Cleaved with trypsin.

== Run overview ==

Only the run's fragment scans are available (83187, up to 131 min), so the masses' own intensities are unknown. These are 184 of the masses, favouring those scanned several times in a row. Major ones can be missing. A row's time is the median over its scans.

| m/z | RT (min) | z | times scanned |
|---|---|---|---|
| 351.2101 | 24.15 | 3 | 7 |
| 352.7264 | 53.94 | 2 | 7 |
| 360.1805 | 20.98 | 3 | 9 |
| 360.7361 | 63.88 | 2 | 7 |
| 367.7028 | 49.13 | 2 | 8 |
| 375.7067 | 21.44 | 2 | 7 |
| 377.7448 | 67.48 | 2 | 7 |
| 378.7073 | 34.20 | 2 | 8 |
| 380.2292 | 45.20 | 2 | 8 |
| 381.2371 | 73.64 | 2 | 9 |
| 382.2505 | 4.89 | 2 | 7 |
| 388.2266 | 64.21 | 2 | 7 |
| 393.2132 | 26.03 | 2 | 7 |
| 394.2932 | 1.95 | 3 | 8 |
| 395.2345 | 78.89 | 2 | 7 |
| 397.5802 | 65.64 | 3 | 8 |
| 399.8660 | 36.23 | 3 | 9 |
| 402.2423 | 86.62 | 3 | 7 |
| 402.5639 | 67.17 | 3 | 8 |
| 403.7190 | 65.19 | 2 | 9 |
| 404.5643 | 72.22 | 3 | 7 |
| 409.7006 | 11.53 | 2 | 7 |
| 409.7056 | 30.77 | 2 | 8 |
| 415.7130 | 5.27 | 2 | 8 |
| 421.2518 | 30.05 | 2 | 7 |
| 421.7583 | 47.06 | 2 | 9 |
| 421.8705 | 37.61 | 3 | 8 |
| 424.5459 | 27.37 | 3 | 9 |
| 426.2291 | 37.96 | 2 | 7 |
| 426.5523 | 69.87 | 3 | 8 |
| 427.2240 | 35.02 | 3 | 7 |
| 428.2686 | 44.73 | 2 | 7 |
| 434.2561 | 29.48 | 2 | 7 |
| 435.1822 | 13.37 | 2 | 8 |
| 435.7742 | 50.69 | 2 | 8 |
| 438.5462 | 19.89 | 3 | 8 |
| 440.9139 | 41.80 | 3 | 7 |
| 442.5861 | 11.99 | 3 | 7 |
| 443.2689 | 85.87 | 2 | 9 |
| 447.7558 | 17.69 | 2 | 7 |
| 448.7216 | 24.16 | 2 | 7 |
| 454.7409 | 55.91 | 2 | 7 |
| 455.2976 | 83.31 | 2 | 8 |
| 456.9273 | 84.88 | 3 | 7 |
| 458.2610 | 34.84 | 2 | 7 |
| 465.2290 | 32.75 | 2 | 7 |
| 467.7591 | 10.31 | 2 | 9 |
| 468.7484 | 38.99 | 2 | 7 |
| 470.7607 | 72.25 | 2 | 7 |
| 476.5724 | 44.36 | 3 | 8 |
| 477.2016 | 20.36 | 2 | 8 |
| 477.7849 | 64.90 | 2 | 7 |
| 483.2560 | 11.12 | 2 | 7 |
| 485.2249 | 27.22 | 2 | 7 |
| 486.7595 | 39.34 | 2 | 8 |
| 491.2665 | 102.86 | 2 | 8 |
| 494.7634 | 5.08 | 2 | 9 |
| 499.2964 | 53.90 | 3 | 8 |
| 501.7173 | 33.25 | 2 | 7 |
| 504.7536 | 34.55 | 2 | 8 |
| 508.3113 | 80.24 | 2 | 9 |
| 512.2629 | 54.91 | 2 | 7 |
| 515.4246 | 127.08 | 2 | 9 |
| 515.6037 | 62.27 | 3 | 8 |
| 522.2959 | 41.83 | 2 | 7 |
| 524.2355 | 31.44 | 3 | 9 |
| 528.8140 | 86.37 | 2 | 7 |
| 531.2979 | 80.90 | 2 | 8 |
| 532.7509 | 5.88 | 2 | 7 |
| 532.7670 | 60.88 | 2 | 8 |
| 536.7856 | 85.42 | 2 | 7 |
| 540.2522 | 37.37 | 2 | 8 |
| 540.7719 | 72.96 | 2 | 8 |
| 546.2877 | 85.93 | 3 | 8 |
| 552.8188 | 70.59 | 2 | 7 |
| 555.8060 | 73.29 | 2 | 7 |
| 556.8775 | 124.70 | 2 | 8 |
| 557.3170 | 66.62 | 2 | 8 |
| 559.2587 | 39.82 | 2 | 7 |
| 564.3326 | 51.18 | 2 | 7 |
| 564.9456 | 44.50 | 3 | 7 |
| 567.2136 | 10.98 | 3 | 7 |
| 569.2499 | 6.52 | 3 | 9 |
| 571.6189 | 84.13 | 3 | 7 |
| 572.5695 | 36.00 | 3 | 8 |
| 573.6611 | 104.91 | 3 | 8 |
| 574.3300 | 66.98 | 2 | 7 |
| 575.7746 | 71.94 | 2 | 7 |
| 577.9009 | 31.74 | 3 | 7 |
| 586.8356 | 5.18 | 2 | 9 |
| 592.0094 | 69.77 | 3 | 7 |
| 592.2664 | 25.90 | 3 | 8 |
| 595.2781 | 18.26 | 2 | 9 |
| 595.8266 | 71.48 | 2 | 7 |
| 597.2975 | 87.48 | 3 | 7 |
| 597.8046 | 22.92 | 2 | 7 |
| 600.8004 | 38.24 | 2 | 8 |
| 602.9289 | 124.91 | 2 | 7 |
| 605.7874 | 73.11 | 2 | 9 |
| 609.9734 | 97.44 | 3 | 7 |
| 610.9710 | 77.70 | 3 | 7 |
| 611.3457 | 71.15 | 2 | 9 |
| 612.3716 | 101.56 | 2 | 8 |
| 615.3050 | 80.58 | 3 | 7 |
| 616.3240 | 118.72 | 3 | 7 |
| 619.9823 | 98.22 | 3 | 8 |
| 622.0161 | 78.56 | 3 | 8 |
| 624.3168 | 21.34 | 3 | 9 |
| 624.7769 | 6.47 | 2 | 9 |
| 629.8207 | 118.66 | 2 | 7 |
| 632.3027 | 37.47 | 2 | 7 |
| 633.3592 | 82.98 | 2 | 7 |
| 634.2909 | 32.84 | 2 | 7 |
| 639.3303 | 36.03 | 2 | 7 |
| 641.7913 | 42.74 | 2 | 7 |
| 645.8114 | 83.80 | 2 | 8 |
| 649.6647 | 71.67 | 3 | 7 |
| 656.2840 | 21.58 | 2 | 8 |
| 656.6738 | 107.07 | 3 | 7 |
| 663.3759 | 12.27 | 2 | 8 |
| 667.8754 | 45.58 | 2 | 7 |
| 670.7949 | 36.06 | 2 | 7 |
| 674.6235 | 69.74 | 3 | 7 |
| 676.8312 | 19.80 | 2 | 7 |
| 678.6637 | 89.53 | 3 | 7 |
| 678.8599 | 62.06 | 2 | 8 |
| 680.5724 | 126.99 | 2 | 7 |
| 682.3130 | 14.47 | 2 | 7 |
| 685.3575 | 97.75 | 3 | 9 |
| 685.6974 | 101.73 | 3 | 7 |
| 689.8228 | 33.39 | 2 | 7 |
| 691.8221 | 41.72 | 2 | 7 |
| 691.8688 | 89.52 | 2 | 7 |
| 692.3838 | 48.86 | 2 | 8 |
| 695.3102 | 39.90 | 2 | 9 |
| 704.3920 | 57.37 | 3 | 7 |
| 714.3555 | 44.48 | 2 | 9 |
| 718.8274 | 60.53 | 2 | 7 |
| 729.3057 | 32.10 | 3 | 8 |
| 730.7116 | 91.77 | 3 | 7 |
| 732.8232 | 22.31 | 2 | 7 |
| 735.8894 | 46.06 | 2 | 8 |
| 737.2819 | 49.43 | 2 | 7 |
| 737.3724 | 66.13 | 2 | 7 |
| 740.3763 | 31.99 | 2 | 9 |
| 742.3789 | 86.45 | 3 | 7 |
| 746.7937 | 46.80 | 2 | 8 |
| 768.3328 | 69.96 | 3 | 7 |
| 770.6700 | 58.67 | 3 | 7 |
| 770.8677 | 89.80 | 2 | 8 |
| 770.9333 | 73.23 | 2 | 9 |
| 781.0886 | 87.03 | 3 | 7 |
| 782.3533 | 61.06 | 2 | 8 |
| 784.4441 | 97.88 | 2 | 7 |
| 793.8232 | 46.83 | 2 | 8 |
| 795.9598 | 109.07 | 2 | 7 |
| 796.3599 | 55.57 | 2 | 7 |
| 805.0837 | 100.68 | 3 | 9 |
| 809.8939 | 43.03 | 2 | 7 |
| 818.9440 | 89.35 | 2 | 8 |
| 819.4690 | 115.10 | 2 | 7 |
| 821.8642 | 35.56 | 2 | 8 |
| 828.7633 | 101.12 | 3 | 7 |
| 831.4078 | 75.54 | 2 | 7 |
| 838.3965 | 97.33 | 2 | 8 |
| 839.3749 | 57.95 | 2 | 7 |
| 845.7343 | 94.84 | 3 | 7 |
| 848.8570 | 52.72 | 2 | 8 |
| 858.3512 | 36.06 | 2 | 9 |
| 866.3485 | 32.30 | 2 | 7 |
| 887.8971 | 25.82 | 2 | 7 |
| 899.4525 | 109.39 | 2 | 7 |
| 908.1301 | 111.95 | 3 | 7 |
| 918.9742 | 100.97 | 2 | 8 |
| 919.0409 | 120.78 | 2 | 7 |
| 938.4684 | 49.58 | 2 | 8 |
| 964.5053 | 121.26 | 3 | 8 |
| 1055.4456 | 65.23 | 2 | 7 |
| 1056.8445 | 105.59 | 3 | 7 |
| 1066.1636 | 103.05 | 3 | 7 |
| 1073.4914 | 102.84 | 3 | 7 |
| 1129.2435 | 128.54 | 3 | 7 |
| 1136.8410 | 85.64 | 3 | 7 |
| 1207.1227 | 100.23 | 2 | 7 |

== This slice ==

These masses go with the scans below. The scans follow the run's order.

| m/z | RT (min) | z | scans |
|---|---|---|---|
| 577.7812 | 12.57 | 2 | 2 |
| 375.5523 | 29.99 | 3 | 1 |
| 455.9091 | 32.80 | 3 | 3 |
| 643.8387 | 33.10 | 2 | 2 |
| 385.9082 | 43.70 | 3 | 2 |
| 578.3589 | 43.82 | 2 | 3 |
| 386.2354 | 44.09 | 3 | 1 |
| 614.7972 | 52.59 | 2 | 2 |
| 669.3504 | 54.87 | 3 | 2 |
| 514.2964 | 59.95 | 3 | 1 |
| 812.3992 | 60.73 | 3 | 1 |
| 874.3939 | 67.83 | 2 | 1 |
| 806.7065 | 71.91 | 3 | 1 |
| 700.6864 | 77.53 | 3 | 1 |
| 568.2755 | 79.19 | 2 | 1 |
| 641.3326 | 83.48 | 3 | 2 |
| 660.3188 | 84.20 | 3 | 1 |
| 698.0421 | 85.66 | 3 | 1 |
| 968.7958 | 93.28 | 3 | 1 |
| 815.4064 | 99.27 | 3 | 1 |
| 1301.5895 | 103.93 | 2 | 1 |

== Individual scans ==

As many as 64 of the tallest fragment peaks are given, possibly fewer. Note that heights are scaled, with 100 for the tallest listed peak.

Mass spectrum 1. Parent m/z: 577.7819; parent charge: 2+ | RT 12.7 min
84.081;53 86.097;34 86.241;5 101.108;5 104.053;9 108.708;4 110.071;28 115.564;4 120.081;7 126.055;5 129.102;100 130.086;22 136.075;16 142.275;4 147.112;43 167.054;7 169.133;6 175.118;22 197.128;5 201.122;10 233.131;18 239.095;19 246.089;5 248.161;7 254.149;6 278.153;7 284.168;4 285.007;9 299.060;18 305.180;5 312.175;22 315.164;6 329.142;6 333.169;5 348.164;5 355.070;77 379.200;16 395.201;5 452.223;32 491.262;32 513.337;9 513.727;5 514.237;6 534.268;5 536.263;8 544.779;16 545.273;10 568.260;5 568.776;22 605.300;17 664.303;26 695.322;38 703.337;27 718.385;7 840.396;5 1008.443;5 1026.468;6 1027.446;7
Explained peaks:
147.11: y1 +K
248.16: y2 +T
305.18: y3 +G
491.26: y4 +W
703.34: y6 +PD
840.40: y7 +H
1026.47: y9 +GE
513.73: y9 2+
315.16: b3 +KGE
452.22: b4 +H
664.30: b6 +PD
1008.44: b9 +WGT
129.10: y1-H2O
130.09: y1-NH3
101.11: a1
568.78: parent-H2O 2+
84.08: immonium K-NH3
110.07: immonium H
Leading candidate: KGEHPDWGTK
Probability: 99%

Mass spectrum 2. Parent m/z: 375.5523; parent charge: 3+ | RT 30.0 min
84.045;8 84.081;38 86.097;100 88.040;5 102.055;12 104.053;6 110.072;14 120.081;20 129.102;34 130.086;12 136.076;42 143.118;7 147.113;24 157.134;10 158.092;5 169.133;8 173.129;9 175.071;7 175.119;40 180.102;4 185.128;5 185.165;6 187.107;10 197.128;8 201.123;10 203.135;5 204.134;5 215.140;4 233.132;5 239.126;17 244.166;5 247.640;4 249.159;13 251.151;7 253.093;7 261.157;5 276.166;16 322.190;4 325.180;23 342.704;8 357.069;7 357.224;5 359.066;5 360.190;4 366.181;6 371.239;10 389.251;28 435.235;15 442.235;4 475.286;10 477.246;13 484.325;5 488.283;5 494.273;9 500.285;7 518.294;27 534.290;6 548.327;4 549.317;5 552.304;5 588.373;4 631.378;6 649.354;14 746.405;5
Explained peaks:
175.12: y1 +R
276.17: y2 +T
389.25: y3 +L
518.29: y4 +E
631.38: y5 +L
746.41: y6 +D
442.24: y7 2+ +H
494.27: b4
247.64: b4 2+
158.09: y1-NH3
371.24: y3-H2O
500.29: y4-H2O
477.25: b4-NH3
239.13: b4-NH3 2+
360.19: b6-NH3 2+
84.05: immonium E-H2O
84.08: immonium K-NH3
86.10: immonium L/I
88.04: immonium D
102.06: immonium E
110.07: immonium H
Leading candidate: KLHDLELTR
Probability: 99%

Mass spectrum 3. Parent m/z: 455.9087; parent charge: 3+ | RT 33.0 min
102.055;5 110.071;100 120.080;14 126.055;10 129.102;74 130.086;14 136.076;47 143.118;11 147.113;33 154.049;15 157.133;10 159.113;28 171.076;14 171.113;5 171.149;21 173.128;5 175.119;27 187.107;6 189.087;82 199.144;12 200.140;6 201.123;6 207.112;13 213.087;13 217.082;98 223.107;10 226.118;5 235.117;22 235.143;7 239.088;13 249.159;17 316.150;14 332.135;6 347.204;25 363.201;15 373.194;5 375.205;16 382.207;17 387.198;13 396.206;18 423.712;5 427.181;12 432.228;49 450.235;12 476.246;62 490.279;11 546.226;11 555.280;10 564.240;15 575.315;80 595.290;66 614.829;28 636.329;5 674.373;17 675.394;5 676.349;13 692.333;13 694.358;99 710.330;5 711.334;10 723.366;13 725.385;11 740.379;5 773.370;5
Explained peaks:
175.12: y1 +R
347.20: y3 +AT
476.25: y4 +E
575.32: y5 +V
614.83: y11 2+
235.12: b2 +HP
564.24: b5 +DVD
692.33: b6 +K
396.21: b7 2+ +V
332.14: b3-H2O
546.23: b5-H2O
387.20: b7-H2O 2+
450.24: parent-NH3 3+
427.18: PDVD internal
555.28: PDVDK internal
102.06: immonium E
110.07: immonium H
Leading candidate: HPDVDKVVEATR
Probability: 99%

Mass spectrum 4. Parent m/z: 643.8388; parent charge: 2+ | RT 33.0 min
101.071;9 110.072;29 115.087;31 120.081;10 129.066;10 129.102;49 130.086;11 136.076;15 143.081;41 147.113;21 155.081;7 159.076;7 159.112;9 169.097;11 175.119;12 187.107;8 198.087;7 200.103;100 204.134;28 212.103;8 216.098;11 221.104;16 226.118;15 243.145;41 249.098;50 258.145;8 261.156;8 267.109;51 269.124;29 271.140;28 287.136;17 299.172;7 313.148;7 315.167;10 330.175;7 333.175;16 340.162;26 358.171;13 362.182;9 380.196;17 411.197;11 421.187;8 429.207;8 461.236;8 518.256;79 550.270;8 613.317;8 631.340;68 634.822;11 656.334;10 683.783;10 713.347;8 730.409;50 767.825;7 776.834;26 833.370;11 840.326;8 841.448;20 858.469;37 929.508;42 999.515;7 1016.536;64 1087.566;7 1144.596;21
Explained peaks:
147.11: y1 +K
204.13: y2 +G
333.18: y3 +E
461.24: y4 +Q
518.26: y5 +G
631.34: y6 +L
730.41: y7 +V
858.47: y8 +Q
929.51: y9 +A
1016.54: y10 +S
1087.57: y11 +A
1144.60: y12 +G
143.08: b2 +AA
200.10: b3 +G
271.14: b4 +A
358.17: b5 +S
429.21: b6 +A
656.33: b8 +QV
129.10: y1-H2O
130.09: y1-NH3
187.11: y2-NH3
315.17: y3-H2O
841.45: y8-NH3
999.52: y10-NH3
340.16: b5-H2O
411.20: b6-H2O
115.09: a2
243.15: a4
330.18: a5
129.07: AG internal
159.08: AS internal
198.09: GAS-H2O internal
216.10: GAS internal
269.12: SAQ-H2O internal
287.14: SAQ internal
299.17: AQV internal
101.07: immonium Q
Leading candidate: AAGASAQVLGQEGK
Probability: 99%

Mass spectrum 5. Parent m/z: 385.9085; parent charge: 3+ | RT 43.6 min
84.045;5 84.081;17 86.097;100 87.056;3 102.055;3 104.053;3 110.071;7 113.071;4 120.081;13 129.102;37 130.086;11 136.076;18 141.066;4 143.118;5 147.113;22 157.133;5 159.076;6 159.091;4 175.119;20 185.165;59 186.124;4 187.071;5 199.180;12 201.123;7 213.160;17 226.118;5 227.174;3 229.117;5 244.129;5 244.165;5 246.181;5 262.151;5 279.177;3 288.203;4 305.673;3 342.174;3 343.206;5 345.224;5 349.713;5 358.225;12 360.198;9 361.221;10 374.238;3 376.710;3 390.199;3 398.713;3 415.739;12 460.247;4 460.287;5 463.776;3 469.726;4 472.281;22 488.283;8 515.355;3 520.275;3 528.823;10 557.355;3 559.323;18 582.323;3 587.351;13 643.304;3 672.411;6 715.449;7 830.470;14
Explained peaks:
147.11: y1 +K
246.18: y2 +V
374.24: y4 +GA
488.28: y5 +N
587.35: y6 +V
715.45: y7 +K
358.23: y7 2+
830.47: y8 +D
415.74: y8 2+
472.28: y9 2+ +L
528.82: y10 2+ +L
213.16: b2 +VL
129.10: y1-H2O
130.09: y1-NH3
349.71: y7-NH3 2+
185.17: a2
199.18: LL-CO internal
201.12: LD-CO internal
227.17: LL internal
229.12: LD internal
244.13: DK internal
342.17: VNGA internal
84.08: immonium K-NH3
86.10: immonium L/I
87.06: immonium N
Leading candidate: VLLDKVNGAVK
Probability: 99%

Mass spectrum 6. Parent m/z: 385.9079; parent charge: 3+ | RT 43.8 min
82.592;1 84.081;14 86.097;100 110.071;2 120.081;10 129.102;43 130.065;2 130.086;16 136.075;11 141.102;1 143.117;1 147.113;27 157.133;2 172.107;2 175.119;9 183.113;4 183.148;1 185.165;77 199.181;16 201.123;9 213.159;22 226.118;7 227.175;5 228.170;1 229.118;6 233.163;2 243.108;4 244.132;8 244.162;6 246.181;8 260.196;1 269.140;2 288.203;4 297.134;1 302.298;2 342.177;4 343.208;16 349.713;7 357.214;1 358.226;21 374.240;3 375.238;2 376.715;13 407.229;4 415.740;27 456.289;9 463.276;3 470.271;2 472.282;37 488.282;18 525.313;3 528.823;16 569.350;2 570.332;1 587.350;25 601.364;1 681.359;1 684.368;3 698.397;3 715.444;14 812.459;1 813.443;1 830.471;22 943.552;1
The same precursor as scan 5 and at about the same time. Shared peaks include that scan's y5, y6, y7, y7 2+, y8, y8 2+, y9 2+ and y10 2+.
Explained peaks:
147.11: y1 +K
246.18: y2 +V
374.24: y4 +GA
488.28: y5 +N
587.35: y6 +V
715.44: y7 +K
358.23: y7 2+
830.47: y8 +D
415.74: y8 2+
943.55: y9 +L
472.28: y9 2+
528.82: y10 2+ +L
213.16: b2 +VL
129.10: y1-H2O
130.09: y1-NH3
228.17: y2-H2O
357.21: y4-NH3
349.71: y7-NH3 2+
812.46: y8-H2O
813.44: y8-NH3
407.23: y8-NH3 2+
463.28: y9-H2O 2+
185.17: a2
199.18: LL-CO internal
201.12: LD-CO internal
227.18: LL internal
229.12: LD internal
243.11: NGA internal
342.18: VNGA internal
84.08: immonium K-NH3
86.10: immonium L/I
Leading candidate: VLLDKVNGAVK
Probability: 99%

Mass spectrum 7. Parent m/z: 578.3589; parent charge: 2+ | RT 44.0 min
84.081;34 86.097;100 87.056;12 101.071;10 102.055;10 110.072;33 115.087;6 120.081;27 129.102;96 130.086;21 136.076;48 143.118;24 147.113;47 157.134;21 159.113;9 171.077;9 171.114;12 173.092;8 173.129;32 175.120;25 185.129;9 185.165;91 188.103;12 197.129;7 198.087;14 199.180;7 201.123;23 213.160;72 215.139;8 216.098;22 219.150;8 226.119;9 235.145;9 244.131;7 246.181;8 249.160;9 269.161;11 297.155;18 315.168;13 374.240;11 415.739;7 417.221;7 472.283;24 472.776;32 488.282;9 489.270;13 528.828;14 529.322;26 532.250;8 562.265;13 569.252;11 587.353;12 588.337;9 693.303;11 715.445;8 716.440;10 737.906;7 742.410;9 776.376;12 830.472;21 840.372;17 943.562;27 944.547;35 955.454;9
The same neutral mass as scan 5, in a different charge state and at about the same time. Shared peaks include scan 5's y4, y5, y6, y7, y8, y8 2+, y9 2+ and y10 2+.
Explained peaks:
147.11: y1 +K
246.18: y2 +V
374.24: y4 +GA
488.28: y5 +N
587.35: y6 +V
715.45: y7 +K
830.47: y8 +D
415.74: y8 2+
943.56: y9 +L
472.28: y9 2+
528.83: y10 2+ +L
213.16: b2 +VL
129.10: y1-H2O
130.09: y1-NH3
185.17: a2
84.08: immonium K-NH3
86.10: immonium L/I
87.06: immonium N
Leading candidate: VLLDKVNGAVK
Probability: 99%

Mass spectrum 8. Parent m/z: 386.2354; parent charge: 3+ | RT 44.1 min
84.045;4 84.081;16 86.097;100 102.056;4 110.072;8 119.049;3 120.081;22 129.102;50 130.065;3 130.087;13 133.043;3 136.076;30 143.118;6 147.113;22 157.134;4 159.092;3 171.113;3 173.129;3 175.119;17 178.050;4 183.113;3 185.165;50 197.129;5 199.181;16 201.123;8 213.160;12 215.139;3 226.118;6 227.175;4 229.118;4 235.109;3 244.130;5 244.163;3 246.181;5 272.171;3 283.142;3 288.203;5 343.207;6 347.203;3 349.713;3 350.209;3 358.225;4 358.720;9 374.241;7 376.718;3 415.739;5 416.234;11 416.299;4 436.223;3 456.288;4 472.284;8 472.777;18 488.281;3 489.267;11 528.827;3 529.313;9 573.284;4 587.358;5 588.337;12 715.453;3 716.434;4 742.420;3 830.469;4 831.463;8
Compared with scan 5, this peptide measures about 0.98 Da heavier. Recurring here: scan 5's b2, y1, y2 and y4. Shifted by that mass, divided by the ion's charge: that scan's y5 to 489.27, y6 to 588.34, y7 to 716.43, y7 2+ to 358.72, y8 to 831.46.
Explained peaks:
147.11: y1 +K
246.18: y2 +V
374.24: y4 +GA
489.27: y5 +N(deam)
588.34: y6 +V
716.43: y7 +K
358.72: y7 2+
831.46: y8 +D
416.23: y8 2+
472.78: y9 2+ +L
529.31: y10 2+ +L
213.16: b2 +VL
129.10: y1-H2O
130.09: y1-NH3
350.21: y7-NH3 2+
185.17: a2
143.12: AV-CO internal
171.11: AV internal
199.18: LL-CO internal
201.12: LD-CO internal
227.18: LL internal
229.12: LD internal
244.13: DK internal
84.08: immonium K-NH3
86.10: immonium L/I
Leading candidate: VLLDKVN(deam)GAVK
Probability: 98%

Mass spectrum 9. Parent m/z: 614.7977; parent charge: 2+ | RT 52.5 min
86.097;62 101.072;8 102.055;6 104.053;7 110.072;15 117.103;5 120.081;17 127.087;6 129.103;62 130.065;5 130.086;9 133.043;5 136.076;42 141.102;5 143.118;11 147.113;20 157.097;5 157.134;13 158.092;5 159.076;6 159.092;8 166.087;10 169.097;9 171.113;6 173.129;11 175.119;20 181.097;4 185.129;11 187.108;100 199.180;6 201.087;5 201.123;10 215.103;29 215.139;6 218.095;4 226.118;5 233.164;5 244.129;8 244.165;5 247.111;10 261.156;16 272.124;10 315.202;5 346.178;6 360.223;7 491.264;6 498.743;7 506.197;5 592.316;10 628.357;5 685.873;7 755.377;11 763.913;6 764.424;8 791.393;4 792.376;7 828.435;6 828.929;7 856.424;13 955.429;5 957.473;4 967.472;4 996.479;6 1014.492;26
Explained peaks: nothing assigned
Leading candidate: unknown

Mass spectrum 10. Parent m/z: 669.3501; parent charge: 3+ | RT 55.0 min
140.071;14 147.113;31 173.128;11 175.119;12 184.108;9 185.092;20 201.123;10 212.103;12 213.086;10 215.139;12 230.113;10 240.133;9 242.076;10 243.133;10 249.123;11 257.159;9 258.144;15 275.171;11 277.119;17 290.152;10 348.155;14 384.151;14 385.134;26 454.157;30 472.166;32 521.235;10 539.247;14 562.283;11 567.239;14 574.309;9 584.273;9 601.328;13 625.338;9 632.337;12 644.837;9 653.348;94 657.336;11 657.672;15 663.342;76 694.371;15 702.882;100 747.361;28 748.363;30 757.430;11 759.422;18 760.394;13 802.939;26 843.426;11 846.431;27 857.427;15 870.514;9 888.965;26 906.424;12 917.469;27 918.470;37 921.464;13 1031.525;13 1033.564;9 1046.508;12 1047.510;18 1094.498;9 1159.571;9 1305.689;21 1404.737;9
Explained peaks:
147.11: y1 +K
275.17: y2 +Q
601.33: y6
757.43: y7 +R
870.51: y8 +I
574.31: y10 2+ +NY
1305.69: y12 +GT
653.35: y12 2+
702.88: y13 2+ +V
759.42: y14 2+ +I
802.94: y15 2+ +S
888.97: y17 2+ +GD
230.11: b2 +QT
257.16: y2-H2O
258.14: y2-NH3
644.84: y12-NH3 2+
694.37: y13-NH3 2+
212.10: b2-H2O
213.09: b2-NH3
384.15: b4-H2O
385.13: b4-NH3
472.17: b5-NH3
857.43: b17-H2O 2+
921.46: b18-H2O 2+
663.34: parent-H2O 3+
173.13: SI-CO internal
185.09: PS internal
201.12: SI internal
Leading candidate: QTGDSIVGTNYIRPSAAQK
Probability: 99%

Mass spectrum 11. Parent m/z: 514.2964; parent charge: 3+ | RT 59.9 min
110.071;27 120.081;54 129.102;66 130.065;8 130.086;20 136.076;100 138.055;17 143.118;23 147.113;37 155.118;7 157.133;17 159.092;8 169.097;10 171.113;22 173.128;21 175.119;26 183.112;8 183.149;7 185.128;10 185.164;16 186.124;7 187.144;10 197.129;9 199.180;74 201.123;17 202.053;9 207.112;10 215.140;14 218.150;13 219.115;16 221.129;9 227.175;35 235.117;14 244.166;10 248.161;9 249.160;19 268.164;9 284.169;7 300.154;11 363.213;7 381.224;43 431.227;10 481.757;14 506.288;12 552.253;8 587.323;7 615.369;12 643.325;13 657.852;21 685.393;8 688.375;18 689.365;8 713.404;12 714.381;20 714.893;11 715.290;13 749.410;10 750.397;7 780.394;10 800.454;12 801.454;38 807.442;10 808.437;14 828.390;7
Explained peaks: nothing assigned
Leading candidate: no confident match

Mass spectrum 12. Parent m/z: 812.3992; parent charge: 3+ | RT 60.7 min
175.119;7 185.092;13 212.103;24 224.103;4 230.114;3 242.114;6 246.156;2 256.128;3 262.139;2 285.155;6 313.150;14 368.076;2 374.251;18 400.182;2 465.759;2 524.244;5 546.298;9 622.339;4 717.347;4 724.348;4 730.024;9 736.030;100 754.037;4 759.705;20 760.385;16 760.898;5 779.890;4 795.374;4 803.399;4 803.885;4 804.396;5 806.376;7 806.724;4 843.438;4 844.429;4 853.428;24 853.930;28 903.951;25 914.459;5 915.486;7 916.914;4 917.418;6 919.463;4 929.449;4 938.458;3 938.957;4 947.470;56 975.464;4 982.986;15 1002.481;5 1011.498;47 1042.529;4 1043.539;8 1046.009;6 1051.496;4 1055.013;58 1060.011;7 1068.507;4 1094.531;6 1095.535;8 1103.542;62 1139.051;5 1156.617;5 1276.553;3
Explained peaks:
175.12: y1 +R
246.16: y2 +A
374.25: y3 +K
546.30: y5 +GD
465.76: y8 2+ +LRD
622.34: y11 2+ +ALE
853.43: y15 2+
903.95: y16 2+ +T
947.47: y17 2+ +S
982.99: y18 2+ +A
1011.50: y19 2+ +G
1055.01: y20 2+ +S
1103.54: y21 2+ +P
736.03: y21 3+
1139.05: y22 2+ +A
759.71: y22 3+
230.11: b3 +GTA
1042.53: y9-NH3
844.43: y15-H2O 2+
938.46: y17-H2O 2+
938.96: y17-NH3 2+
1046.01: y20-H2O 2+
1094.53: y21-H2O 2+
212.10: b3-H2O
524.24: b7-H2O
806.72: parent-NH3 3+
185.09: PS internal
224.10: PSG-H2O internal
242.11: PSG internal
256.13: APS internal
313.15: APSG internal
400.18: PSGAS internal
853.93: y15 2+ iso1
Leading candidate: GTAPSGASTGEFEALELRDGDKAR
Probability: 99%

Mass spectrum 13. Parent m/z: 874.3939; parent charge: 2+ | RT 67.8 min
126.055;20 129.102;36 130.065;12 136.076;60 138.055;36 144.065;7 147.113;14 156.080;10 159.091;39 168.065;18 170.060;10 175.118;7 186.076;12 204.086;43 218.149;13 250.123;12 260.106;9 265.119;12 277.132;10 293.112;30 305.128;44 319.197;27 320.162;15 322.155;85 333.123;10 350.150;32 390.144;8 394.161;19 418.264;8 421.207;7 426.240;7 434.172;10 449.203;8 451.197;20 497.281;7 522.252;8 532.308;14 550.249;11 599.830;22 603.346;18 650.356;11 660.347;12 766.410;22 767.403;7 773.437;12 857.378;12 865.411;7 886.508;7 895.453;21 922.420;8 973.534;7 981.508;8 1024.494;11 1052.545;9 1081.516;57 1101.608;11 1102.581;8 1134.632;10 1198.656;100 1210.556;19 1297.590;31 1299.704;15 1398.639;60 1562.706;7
Explained peaks:
147.11: y1 +K
218.15: y2 +A
319.20: y3 +T
418.26: y4 +V
532.31: y5 +N
603.35: y6 +A
766.41: y7 +Y
895.45: y8 +E
1024.49: y9 +E
1081.52: y10 +G
1210.56: y11 +E
1297.59: y12 +S
1398.64: y13 +T
350.15: b2 +WY
451.20: b3 +T
129.10: y1-H2O
322.16: a2
265.12: YT internal
293.11: EY internal
136.08: immonium Y
159.09: immonium W
Leading candidate: WYTSEGEEYANVTAK
Probability: 99%

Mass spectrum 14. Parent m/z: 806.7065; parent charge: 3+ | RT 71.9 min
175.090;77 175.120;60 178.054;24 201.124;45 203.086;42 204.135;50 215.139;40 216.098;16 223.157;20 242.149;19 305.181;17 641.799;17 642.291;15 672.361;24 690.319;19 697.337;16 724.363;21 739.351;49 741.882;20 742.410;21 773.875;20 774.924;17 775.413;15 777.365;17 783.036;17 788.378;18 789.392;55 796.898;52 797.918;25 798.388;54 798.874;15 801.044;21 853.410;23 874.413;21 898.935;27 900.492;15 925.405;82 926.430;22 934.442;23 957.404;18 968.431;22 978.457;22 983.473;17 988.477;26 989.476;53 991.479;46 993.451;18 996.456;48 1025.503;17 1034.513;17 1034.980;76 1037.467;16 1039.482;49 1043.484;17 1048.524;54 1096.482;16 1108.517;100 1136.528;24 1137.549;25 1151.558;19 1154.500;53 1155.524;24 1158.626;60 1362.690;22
Explained peaks:
204.14: y2 +GK
305.18: y3 +T
724.36: y7
853.41: y8 +E
968.43: y9 +D
1039.48: y10 +A
1154.50: y11 +D
641.80: y12 2+ +K
777.37: y15 2+ +DGV
991.48: y18 2+ +WNK
1034.98: y19 2+ +S
1108.52: y20 2+ +F
739.35: y20 3+
203.09: b2 +AM
1037.47: b9
1136.53: b10 +V
690.32: b12 2+ +KD
175.09: a2
801.04: parent-NH3 3+
Leading candidate: AMFSWNKDGVKDADEANSFTGK
Probability: 99%

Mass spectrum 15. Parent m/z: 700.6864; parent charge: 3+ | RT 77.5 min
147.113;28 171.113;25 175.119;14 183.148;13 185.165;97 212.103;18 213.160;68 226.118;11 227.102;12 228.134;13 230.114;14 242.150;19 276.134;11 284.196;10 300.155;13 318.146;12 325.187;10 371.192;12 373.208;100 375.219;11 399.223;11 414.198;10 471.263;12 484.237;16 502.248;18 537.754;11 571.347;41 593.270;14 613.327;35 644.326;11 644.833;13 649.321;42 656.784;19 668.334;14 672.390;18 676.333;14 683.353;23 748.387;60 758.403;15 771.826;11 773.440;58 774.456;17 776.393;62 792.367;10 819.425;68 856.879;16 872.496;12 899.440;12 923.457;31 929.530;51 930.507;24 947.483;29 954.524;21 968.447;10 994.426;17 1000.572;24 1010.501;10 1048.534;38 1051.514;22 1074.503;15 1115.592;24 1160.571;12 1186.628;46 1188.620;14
Explained peaks:
147.11: y1 +K
373.21: y3 +PE
502.25: y4 +E
649.32: y5 +F
748.39: y6 +V
819.43: y7 +A
947.48: y8 +Q
1048.53: y9 +T
613.33: b7
776.39: b8 +Y
923.46: b9 +F
1051.51: b10 +Q
676.33: b13 2+ +TQA
484.24: y4-H2O
792.37: y13-H2O 2+
856.88: y15-NH3 2+
968.45: b18-NH3 2+
242.15: VAA internal
Leading candidate: KVAAGADYFQTQAVFEPEK with an M+1 precursor
Probability: 99%

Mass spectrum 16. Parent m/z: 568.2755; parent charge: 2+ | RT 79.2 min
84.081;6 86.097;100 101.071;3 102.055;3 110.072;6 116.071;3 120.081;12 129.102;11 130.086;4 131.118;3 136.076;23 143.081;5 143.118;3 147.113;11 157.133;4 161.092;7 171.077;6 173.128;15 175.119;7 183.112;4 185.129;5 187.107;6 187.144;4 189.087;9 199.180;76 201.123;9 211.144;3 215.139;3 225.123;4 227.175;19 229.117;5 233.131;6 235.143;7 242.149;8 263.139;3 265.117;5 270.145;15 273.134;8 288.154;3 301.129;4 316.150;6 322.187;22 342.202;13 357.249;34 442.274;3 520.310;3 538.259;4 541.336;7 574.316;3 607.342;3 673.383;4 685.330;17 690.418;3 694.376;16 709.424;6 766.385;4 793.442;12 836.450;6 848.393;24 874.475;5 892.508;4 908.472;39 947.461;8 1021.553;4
Explained peaks:
175.12: y1 +R
322.19: y2 +F
538.26: y4 +TD
685.33: y5 +F
848.39: y6 +Y
947.46: y7 +V
189.09: b2 +ST
288.15: b3 +V
171.08: b2-H2O
270.15: b3-H2O
161.09: a2
120.08: immonium F
136.08: immonium Y
Leading candidate: STVYFTDFR
Probability: 99%

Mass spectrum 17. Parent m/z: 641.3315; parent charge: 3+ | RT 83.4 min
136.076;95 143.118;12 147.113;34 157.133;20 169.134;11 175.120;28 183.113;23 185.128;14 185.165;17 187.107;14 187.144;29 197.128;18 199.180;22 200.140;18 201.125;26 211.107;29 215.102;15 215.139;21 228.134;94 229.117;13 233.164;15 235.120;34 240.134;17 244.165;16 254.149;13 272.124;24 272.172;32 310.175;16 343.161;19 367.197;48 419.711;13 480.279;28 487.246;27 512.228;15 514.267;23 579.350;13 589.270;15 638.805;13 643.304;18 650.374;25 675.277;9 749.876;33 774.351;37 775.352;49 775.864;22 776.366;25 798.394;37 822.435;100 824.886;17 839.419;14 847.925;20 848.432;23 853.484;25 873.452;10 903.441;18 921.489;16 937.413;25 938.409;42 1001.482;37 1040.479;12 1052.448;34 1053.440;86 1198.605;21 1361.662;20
Explained peaks:
147.11: y1 +K
310.18: y2 +Y
367.20: y3 +G
480.28: y4 +L
579.35: y5 +V
822.44: y8 +GDA
921.49: y9 +V
1198.61: y11 +NY
1361.66: y12 +Y
749.88: y13 2+ +H
798.39: y14 2+ +P
847.93: y15 2+ +V
228.13: b2 +VQ
419.71: b7 2+
1001.48: b8 +Y
839.42: y15-NH3 2+
903.44: y16-NH3 2+
211.11: b2-NH3
200.14: a2
169.13: VP-CO internal
197.13: VP internal
235.12: PH internal
272.12: VGD internal
343.16: VGDA internal
512.23: PHYN internal
774.35: PHYNYV internal
136.08: immonium Y
848.43: y15 2+ iso1
Leading candidate: VQVPHYNYVGDAVLGYK
Probability: 99%

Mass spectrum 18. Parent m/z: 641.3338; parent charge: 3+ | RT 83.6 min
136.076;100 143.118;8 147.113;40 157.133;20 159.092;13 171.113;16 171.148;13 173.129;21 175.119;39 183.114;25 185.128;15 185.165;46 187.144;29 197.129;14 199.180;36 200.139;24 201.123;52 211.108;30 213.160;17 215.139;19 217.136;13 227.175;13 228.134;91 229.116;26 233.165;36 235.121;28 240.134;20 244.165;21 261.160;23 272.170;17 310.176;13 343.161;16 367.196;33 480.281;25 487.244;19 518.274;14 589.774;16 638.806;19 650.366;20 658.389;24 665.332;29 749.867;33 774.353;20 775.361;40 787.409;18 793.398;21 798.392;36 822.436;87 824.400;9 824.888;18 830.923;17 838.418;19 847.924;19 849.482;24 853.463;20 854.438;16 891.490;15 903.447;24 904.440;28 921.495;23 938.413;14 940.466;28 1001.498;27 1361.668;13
The same precursor as scan 17 and at about the same time. The peaks in common include scan 17's y3, y4, y8, y9, y12, y13 2+, y14 2+ and y15 2+.
Explained peaks:
147.11: y1 +K
310.18: y2 +Y
367.20: y3 +G
480.28: y4 +L
822.44: y8
921.50: y9 +V
1361.67: y12 +YNY
749.87: y13 2+ +H
798.39: y14 2+ +P
847.92: y15 2+ +V
228.13: b2 +VQ
838.42: b7
1001.50: b8 +Y
903.45: y16-NH3 2+
211.11: b2-NH3
200.14: a2
343.16: VGDA internal
774.35: PHYNYV internal
136.08: immonium Y
Leading candidate: VQVPHYNYVGDAVLGYK
Probability: 99%

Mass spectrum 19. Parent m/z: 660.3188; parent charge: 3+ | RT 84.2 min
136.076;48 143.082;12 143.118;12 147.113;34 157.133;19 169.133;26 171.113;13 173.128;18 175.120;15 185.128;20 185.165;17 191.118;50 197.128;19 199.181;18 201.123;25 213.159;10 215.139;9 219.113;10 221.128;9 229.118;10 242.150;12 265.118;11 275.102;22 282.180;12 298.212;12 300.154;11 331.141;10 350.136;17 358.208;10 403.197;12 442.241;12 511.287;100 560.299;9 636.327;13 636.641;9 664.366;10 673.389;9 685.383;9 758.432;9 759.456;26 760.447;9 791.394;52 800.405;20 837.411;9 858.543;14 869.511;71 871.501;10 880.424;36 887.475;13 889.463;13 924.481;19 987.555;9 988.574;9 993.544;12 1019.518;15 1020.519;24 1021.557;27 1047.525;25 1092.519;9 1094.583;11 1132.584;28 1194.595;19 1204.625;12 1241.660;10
Explained peaks:
147.11: y1 +K
993.54: y8
1094.58: y9 +T
1241.66: y10 +F
685.38: y11 2+ +K
800.41: y13 2+ +DD
880.42: y14 2+ +C(cam)
219.11: b2 +AF
791.39: y13-H2O 2+
191.12: a2
358.21: PFL internal
Leading candidate: AFC(cam)DDKFTGFERPFLK with an M+1 precursor
Probability: 85%

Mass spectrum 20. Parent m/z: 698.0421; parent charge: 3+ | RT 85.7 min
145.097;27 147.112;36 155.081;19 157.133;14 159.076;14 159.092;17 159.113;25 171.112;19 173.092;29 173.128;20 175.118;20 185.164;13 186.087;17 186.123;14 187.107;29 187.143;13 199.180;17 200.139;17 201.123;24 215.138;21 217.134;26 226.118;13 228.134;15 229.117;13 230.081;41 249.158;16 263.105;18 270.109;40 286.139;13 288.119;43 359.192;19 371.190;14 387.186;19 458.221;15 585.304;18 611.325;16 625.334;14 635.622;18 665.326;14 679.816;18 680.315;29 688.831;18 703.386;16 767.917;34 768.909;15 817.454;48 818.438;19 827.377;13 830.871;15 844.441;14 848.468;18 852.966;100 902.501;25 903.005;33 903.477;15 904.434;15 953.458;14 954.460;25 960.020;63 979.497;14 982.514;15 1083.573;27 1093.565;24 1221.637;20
Explained peaks:
147.11: y1 +K
848.47: y8
1093.57: y10 +NM
611.33: y11 2+ +K
703.39: y13 2+ +AI
767.92: y14 2+ +E
817.45: y15 2+ +V
852.97: y16 2+ +A
902.50: y17 2+ +V
960.02: y18 2+ +D
173.09: b2 +AT
288.12: b3 +D
387.19: b4 +V
458.22: b5 +A
844.44: y16-NH3 2+
155.08: b2-H2O
270.11: b3-H2O
145.10: a2
359.19: a4
171.11: VA internal
173.13: IS-CO internal
186.12: GK internal
187.14: TI-CO internal
201.12: IS internal
215.14: TI internal
229.12: VE internal
286.14: DVA internal
371.19: AVEA internal
903.01: y17 2+ iso1
Leading candidate: ATDVAVEAIKNMSQTISGKK with an M+1 precursor
Probability: 99%

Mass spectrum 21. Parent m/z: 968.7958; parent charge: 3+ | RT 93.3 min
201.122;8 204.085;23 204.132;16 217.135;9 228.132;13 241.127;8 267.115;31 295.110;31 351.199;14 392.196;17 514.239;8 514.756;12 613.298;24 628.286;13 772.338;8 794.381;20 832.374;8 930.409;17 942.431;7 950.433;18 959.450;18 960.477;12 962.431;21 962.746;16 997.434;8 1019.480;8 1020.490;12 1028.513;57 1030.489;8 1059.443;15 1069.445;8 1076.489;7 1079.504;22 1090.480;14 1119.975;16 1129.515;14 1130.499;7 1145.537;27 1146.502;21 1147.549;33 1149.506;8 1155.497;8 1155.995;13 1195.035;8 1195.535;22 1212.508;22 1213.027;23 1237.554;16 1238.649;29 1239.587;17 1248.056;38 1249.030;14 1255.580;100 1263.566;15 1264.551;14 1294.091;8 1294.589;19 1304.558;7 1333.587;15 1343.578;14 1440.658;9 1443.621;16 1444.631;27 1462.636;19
Explained peaks:
204.13: y2 +GK
351.20: y3 +F
772.34: y6 +YEE
930.41: y8 +SA
1059.44: y9 +E
1255.58: y11 +PV
628.29: y11 2+
1440.66: y13 +GK
942.43: y17 2+
1145.54: y21 2+
1195.04: y22 2+ +V
1263.57: y23 2+ +H
514.24: b5
613.30: b6 +V
1019.48: b10
1076.49: b11 +G
1147.55: b12 +A
1462.64: b14 +WE
1030.49: b20 2+
1237.55: y11-H2O
392.20: b8-H2O 2+
1129.52: b12-H2O
1444.63: b14-H2O
962.43: parent-NH3 3+
1020.49: b10 iso1
1195.54: y22 2+ iso1
Leading candidate: FGATHVSTFAGAWEGKPVESAYEEFGK with an M+2 precursor
Probability: 90%

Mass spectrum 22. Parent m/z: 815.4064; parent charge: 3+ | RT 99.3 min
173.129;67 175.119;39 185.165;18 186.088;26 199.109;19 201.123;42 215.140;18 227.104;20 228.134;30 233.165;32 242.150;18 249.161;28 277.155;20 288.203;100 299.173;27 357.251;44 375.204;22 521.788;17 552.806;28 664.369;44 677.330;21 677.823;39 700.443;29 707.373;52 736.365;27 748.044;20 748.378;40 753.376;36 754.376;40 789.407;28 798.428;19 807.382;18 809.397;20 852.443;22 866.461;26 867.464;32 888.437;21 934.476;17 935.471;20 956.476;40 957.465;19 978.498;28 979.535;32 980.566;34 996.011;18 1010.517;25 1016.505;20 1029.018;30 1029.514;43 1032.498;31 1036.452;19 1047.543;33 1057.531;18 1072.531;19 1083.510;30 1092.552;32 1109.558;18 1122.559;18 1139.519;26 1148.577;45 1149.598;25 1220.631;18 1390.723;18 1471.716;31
Explained peaks:
1047.54: y9
1148.58: y10 +T
1029.02: y17 2+
1072.53: y18 2+ +S
186.09: b2 +QG
299.17: b3 +I
1029.51: y9-H2O
1036.45: b9-NH3
Leading candidate: QGISPEMYFQITGTTQEDLRK with an M+2 precursor
Probability: 55%

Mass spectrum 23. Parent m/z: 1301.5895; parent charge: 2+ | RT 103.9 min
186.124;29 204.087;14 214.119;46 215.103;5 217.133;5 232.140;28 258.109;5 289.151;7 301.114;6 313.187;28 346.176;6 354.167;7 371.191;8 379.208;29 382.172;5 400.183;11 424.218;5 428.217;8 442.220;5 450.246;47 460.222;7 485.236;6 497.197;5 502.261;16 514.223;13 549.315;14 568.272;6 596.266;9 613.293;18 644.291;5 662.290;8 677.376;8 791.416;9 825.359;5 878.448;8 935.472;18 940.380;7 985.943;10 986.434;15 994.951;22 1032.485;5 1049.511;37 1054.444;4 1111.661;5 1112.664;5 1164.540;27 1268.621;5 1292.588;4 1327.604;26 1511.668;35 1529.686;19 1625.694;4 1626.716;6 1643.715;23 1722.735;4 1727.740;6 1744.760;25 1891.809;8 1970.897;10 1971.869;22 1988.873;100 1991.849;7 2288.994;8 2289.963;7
Explained peaks: nothing assigned
Leading candidate: no reliable match

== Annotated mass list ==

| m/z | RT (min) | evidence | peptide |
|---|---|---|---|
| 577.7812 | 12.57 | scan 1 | KGEHPDWGTK |
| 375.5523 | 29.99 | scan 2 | KLHDLELTR |
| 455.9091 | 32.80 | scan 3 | HPDVDKVVEATR |
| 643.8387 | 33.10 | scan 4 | AAGASAQVLGQEGK |
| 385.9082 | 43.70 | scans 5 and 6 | VLLDKVNGAVK |
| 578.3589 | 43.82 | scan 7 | VLLDKVNGAVK |
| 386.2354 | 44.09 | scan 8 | VLLDKVN(deam)GAVK |
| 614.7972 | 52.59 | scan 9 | unassigned |
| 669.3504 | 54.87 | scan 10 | QTGDSIVGTNYIRPSAAQK |
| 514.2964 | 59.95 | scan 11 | unassigned |
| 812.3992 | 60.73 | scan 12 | GTAPSGASTGEFEALELRDGDKAR |
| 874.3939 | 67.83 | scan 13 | WYTSEGEEYANVTAK |
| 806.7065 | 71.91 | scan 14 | AMFSWNKDGVKDADEANSFTGK |
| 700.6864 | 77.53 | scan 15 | KVAAGADYFQTQAVFEPEK with an M+1 precursor |
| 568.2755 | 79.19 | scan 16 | STVYFTDFR |
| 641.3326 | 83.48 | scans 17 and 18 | VQVPHYNYVGDAVLGYK |
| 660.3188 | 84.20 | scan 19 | AFC(cam)DDKFTGFERPFLK with an M+1 precursor |
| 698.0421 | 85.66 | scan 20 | ATDVAVEAIKNMSQTISGKK with an M+1 precursor |
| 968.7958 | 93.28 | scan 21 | FGATHVSTFAGAWEGKPVESAYEEFGK with an M+2 precursor |
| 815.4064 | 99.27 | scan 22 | QGISPEMYFQITGTTQEDLRK with an M+2 precursor (uncertain) |
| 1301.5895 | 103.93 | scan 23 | unassigned |